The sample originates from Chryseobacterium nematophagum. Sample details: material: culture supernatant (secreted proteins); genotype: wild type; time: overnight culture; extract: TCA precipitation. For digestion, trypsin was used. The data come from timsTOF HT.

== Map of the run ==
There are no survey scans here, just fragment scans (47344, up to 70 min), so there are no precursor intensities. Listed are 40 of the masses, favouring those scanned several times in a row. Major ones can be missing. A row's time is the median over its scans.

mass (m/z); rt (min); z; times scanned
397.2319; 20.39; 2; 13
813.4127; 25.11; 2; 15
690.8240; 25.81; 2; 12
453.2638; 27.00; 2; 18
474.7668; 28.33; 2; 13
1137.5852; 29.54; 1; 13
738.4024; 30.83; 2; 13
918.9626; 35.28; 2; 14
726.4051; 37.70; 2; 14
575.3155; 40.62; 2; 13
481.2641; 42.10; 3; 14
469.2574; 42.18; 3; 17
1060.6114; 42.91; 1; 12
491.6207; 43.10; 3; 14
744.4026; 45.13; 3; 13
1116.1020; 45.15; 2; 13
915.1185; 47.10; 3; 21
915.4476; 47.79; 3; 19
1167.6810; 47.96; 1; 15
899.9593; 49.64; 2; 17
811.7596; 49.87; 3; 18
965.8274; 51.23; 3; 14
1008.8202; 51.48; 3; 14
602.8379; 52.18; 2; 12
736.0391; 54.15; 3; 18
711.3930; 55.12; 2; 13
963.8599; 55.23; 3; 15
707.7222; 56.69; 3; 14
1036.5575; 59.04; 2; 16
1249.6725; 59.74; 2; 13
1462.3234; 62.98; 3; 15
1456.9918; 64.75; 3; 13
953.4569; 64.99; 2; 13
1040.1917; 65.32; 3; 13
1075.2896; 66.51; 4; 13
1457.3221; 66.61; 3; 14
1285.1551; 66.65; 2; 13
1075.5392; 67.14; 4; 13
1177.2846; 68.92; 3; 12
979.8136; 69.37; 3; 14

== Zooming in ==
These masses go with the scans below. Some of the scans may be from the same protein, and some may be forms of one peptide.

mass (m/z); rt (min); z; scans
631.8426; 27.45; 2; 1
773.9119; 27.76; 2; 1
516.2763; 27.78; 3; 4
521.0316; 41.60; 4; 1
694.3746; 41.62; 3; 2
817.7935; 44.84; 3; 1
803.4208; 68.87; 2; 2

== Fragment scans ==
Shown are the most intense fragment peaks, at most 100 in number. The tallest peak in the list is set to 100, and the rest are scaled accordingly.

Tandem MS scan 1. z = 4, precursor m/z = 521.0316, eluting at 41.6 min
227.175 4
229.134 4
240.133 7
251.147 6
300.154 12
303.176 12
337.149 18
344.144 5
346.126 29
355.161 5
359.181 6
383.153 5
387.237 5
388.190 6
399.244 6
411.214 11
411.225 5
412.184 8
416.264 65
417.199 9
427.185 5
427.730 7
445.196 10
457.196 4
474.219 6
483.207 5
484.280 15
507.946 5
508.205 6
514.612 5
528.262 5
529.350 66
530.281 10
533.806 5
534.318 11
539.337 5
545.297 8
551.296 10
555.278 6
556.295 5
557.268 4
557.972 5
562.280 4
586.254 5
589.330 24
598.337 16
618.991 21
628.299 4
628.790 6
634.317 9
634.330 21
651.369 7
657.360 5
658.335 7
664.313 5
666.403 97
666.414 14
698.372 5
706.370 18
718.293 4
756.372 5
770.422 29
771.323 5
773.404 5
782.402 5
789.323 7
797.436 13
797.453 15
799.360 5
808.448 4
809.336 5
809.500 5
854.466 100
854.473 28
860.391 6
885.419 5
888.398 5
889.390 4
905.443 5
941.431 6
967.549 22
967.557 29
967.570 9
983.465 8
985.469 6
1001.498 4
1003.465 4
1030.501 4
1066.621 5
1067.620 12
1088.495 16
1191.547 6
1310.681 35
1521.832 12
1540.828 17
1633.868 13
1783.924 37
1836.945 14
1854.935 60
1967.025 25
Labelled peaks: y3+ at 303.18; y4+ at 416.26; y5+ at 529.35; y6+ at 666.40; y7+ at 797.45; y8+ at 854.47; y8++ at 427.73; y9+ at 967.55; y9++ at 484.28; y10+ at 1066.62; y10++ at 533.81; y11++ at 598.34; y12+ at 1310.68; y13++ at 706.37; y14++ at 770.42; y16+ at 1783.92; y17+ at 1854.94; y17+++ at 618.99; b2+ at 227.18; y2-NH3+ at 229.13; y11-H2O++ at 589.33; y14-H2O+ at 1521.83; y17-H2O+ at 1836.95; b12-NH3++ at 634.33; int. IAD at 300.15; int. DEV at 344.14; int. TDE at 346.13; int. TDEV at 445.20; int. DEKT at 474.22
Best match: IIADEKTDEVLGMHIIGAR (0.99)
From: Dihydrolipoyl dehydrogenase (lpdA, A0A3M7TIV1)

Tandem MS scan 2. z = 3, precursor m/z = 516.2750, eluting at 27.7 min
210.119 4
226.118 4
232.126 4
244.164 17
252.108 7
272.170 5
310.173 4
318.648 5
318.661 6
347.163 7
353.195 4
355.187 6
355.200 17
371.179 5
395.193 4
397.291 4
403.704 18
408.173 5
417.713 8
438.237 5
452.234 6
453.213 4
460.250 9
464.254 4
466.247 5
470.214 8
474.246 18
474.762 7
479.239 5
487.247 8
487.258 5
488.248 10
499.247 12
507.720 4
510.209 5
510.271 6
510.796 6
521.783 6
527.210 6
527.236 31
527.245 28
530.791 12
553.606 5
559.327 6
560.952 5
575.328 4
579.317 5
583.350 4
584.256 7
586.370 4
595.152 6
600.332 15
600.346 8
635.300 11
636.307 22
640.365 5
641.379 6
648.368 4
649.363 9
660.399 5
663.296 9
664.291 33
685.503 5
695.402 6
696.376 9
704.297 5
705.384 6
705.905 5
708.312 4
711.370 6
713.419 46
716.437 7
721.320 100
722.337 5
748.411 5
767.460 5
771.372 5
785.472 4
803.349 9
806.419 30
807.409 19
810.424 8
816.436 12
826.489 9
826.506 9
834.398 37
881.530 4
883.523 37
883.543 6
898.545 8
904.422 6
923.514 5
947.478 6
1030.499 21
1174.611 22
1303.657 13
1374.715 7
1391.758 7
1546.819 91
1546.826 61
Labelled peaks: y2+ at 244.16; y4+ at 487.25; y5+ at 600.33; y6+ at 713.42; y7+ at 826.51; y8+ at 883.52; y9++ at 510.80; y12++ at 648.37; y13++ at 705.38; b2+ at 252.11; b4+ at 470.21; b5+ at 527.24; b6+ at 664.29; b7+ at 721.32; b8+ at 834.40; b9+ at 947.48; b9++ at 474.25; b10++ at 530.79; b11+ at 1174.61; b12+ at 1303.66; y3-H2O+ at 355.20; y6-H2O+ at 695.40; y13-H2O+ at 1391.76; y13-H2O++ at 696.38; b5-NH3+ at 510.21; b7-NH3+ at 704.30; b10-H2O++ at 521.78; a3+ at 371.18; p-H2O+++ at 510.27; p+ at 1546.82
Best match: HNFAGHGIIINEPK (0.99)
From: Dihydrolipoyl dehydrogenase (lpdA, A0A3M7TIV1)

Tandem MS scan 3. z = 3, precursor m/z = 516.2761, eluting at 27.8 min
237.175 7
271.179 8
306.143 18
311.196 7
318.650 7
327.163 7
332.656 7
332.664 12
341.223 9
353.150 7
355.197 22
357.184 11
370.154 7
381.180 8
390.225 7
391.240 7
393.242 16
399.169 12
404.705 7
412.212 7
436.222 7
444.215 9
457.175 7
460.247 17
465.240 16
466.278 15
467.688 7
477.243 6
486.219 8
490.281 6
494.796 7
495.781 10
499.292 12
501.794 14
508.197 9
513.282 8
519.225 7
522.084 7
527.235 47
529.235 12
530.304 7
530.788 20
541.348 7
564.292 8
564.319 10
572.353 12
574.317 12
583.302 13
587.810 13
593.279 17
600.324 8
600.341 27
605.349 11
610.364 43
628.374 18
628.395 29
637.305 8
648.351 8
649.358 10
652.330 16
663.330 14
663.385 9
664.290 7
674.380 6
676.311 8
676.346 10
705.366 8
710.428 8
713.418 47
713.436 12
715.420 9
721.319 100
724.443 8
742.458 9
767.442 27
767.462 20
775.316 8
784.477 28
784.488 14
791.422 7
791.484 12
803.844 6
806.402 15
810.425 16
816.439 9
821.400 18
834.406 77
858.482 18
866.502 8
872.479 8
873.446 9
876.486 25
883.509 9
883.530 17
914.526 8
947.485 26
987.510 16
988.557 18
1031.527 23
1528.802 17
Same precursor as scan 2 and at about the same time. Shared peaks include that scan's b6+, b7+, b8+, b9+, b10++, y5+, y6+ and y8+.
Labelled peaks: y5+ at 600.34; y6+ at 713.42; y8+ at 883.53; y12++ at 648.35; b5+ at 527.24; b6+ at 664.29; b6++ at 332.66; b7+ at 721.32; b8+ at 834.41; b9+ at 947.49; b10++ at 530.79; b11++ at 587.81; b12++ at 652.33; y3-H2O+ at 355.20; y5-NH3+ at 583.30; y8-NH3+ at 866.50; y9-H2O++ at 501.79; y10-H2O++ at 530.30; b9-H2O++ at 465.24; a8+ at 806.40
Best match: HNFAGHGIIINEPK (0.99)
From: Dihydrolipoyl dehydrogenase (lpdA, A0A3M7TIV1)

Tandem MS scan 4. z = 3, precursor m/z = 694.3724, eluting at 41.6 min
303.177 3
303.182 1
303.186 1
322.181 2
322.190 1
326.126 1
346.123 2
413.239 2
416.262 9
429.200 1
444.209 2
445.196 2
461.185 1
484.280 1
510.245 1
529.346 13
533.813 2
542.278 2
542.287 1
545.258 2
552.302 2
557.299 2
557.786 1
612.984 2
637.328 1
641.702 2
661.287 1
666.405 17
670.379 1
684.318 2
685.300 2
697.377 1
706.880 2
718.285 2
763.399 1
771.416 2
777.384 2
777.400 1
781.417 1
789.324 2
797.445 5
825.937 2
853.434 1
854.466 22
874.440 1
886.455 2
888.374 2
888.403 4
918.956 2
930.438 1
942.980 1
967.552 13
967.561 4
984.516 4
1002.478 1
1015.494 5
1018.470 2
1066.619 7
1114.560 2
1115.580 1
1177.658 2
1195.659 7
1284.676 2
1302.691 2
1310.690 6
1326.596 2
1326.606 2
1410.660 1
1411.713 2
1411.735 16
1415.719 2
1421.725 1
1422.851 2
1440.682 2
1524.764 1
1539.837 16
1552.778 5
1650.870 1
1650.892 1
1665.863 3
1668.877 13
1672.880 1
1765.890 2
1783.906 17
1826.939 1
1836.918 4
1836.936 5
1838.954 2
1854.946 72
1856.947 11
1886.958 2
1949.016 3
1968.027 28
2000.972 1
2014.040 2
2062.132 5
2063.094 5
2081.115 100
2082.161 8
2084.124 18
The same neutral mass as scan 1, in a different charge state and at about the same time. The peaks in common include scan 1's y8+, y9+, y9++, y10+, y10++, y12+, y16+ and y17+.
Labelled peaks: y3+ at 303.18; y4+ at 416.26; y5+ at 529.35; y6+ at 666.41; y7+ at 797.45; y8+ at 854.47; y9+ at 967.55; y9++ at 484.28; y10+ at 1066.62; y10++ at 533.81; y11+ at 1195.66; y12+ at 1310.69; y13+ at 1411.74; y14+ at 1539.84; y15+ at 1668.88; y16+ at 1783.91; y17+ at 1854.95; y18+ at 1968.03; y18++ at 984.52; b4+ at 413.24; b5+ at 542.28; b6+ at 670.38; b7+ at 771.42; b8+ at 886.46; b9+ at 1015.49; b10+ at 1114.56; b10++ at 557.79; b12+ at 1284.68; b13+ at 1415.72; b14+ at 1552.78; b15+ at 1665.86; y11-H2O+ at 1177.66; y15-H2O+ at 1650.87; y15-H2O++ at 825.94; y16-H2O+ at 1765.89; y17-H2O+ at 1836.94; p+ at 2081.12; int. GMH at 326.13; int. TDE at 346.12; int. IADE at 429.20; int. ADEK at 444.21; int. TDEV at 445.20
Best match: IIADEKTDEVLGMHIIGAR (0.99)
From: Dihydrolipoyl dehydrogenase (lpdA, A0A3M7TIV1)

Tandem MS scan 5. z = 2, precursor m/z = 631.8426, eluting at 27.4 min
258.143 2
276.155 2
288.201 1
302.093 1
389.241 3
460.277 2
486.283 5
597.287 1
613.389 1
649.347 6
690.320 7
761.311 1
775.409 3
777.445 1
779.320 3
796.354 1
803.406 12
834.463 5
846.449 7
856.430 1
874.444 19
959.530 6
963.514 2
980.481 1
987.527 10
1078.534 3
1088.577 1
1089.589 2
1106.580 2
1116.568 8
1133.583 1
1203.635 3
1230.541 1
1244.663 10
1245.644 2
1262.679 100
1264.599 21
Labelled peaks: y2+ at 276.16; y3+ at 389.24; y4+ at 460.28; y8+ at 846.45; y10+ at 1106.58; b6+ at 690.32; b7+ at 803.41; b8+ at 874.44; b9+ at 987.53; b10+ at 1116.57; y2-H2O+ at 258.14; b8-H2O+ at 856.43; a7+ at 775.41; a9+ at 959.53; a10+ at 1088.58; p+ at 1262.68
Best match: RPYTDGLALEK (0.99)
From: Dihydrolipoyl dehydrogenase (lpdA, A0A3M7TIV1)

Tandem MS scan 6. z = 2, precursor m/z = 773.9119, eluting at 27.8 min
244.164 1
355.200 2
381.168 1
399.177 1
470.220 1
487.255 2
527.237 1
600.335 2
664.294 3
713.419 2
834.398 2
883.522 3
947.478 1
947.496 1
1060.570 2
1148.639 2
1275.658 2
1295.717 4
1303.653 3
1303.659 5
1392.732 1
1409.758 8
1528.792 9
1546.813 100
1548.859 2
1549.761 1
Same neutral mass as scan 3, in a different charge state and at about the same time. Recurring here: that scan's b5+, b6+, b8+, b9+, y5+, y6+ and y8+.
Labelled peaks: y2+ at 244.16; y4+ at 487.26; y5+ at 600.34; y6+ at 713.42; y8+ at 883.52; y11+ at 1148.64; y12+ at 1295.72; y13+ at 1409.76; b3+ at 399.18; b4+ at 470.22; b5+ at 527.24; b6+ at 664.29; b8+ at 834.40; b9+ at 947.48; b10+ at 1060.57; b12+ at 1303.65; y3-H2O+ at 355.20; y13-NH3+ at 1392.73; b3-H2O+ at 381.17; a12+ at 1275.66; p+ at 1546.81
Best match: HNFAGHGIIINEPK (0.99)
From: Dihydrolipoyl dehydrogenase (lpdA, A0A3M7TIV1)

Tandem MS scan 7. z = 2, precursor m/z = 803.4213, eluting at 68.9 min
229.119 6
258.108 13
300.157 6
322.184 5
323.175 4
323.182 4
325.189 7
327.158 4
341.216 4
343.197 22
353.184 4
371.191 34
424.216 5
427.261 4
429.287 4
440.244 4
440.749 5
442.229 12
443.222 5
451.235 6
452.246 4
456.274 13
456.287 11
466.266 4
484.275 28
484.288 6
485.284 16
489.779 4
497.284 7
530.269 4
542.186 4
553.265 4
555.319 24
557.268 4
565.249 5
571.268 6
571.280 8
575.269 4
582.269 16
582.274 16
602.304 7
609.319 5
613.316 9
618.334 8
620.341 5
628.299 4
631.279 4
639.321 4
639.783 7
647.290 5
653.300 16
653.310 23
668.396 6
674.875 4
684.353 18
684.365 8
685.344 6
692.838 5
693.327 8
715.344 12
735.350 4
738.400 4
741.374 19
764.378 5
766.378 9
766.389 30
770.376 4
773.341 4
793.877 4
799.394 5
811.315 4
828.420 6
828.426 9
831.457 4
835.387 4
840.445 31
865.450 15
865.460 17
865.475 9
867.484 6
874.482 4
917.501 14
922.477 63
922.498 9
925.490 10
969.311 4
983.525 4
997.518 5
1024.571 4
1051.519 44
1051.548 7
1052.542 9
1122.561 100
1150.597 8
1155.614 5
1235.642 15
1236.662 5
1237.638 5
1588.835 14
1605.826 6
Labelled peaks: y2+ at 322.18; y3+ at 451.24; y4+ at 582.27; y5+ at 653.31; y6+ at 766.39; y7+ at 865.46; y8+ at 922.48; y9+ at 1051.52; y10+ at 1122.56; y11+ at 1235.64; y11++ at 618.33; y12++ at 674.88; b3+ at 258.11; b4+ at 371.19; b5+ at 484.28; b6+ at 555.32; b7+ at 684.35; b8+ at 741.37; b9+ at 840.45; b11+ at 1024.57; b12+ at 1155.61; y4-NH3+ at 565.25; y10-NH3++ at 553.27; y11-H2O++ at 609.32; b4-H2O+ at 353.18; b5-H2O+ at 466.27; a4+ at 343.20; p+ at 1605.83; int. DL at 229.12; int. ADL at 300.16; int. GVIA at 341.22
Best match: AADLIAEGVIAMEFR (0.99)
From: Dihydrolipoyl dehydrogenase (lpdA, A0A3M7TIV1)

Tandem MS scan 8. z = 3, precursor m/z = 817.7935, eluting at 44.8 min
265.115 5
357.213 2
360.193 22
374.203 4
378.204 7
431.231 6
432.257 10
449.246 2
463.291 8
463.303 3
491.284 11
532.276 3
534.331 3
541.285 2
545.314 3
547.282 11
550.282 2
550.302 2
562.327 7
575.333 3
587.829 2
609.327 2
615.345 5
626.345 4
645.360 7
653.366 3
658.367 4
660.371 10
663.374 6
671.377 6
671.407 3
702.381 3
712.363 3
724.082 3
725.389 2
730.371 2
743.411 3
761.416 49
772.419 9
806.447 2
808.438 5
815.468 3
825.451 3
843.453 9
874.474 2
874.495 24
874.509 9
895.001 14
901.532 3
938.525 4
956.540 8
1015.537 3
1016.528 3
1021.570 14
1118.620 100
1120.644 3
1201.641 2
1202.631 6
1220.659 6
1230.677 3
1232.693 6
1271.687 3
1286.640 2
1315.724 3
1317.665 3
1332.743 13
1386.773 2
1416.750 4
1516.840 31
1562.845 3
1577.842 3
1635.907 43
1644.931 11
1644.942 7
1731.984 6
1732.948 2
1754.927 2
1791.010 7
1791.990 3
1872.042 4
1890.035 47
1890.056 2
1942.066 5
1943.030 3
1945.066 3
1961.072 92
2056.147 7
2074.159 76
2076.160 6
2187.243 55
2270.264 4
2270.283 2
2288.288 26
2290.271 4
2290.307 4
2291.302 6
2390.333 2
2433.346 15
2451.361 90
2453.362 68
Labelled peaks: y3+ at 432.26; y4+ at 547.28; y5+ at 660.37; y6+ at 761.42; y7+ at 874.50; y8+ at 1021.57; y9+ at 1118.62; y11+ at 1332.74; y13+ at 1516.84; y14+ at 1644.93; y15+ at 1731.98; y16++ at 895.00; y17+ at 1890.04; y18+ at 1961.07; y19+ at 2074.16; y20+ at 2187.24; y21+ at 2288.29; b2+ at 265.12; b3+ at 378.20; b4+ at 491.28; b5+ at 562.33; b6+ at 663.37; b12+ at 1220.66; b15+ at 1577.84; b17+ at 1791.99; y6-H2O+ at 743.41; y17-H2O+ at 1872.04; y18-H2O+ at 1943.03; y19-H2O+ at 2056.15; y21-H2O+ at 2270.28; b3-H2O+ at 360.19; b6-H2O+ at 645.36; b7-H2O+ at 702.38; b10-NH3+ at 1015.54; b12-H2O+ at 1202.63; b13-H2O+ at 1315.72; b13-H2O++ at 658.37; a4+ at 463.29; a5+ at 534.33; p+ at 2451.36; int. LDK at 357.21; int. TGSK at 374.20
Best match: YTIIATGSKPSTLPFITLDKER (0.99)
From: Dihydrolipoyl dehydrogenase (lpdA, A0A3M7TIV1)

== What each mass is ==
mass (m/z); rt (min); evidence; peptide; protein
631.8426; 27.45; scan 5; RPYTDGLALEK; lpdA
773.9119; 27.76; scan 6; HNFAGHGIIINEPK; lpdA
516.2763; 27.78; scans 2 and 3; HNFAGHGIIINEPK; lpdA
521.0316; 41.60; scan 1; IIADEKTDEVLGMHIIGAR; lpdA
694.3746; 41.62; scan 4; IIADEKTDEVLGMHIIGAR; lpdA
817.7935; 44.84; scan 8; YTIIATGSKPSTLPFITLDKER; lpdA
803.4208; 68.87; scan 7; AADLIAEGVIAMEFR; lpdA

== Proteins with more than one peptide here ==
- Scans 1, 2, 3, 4, 5, 6, 7 and 8: 5 peptides of Dihydrolipoyl dehydrogenase (lpdA, A0A3M7TIV1). These scans cover residues 65-78, 139-160, 274-284 and 399-432 of its 467 residues.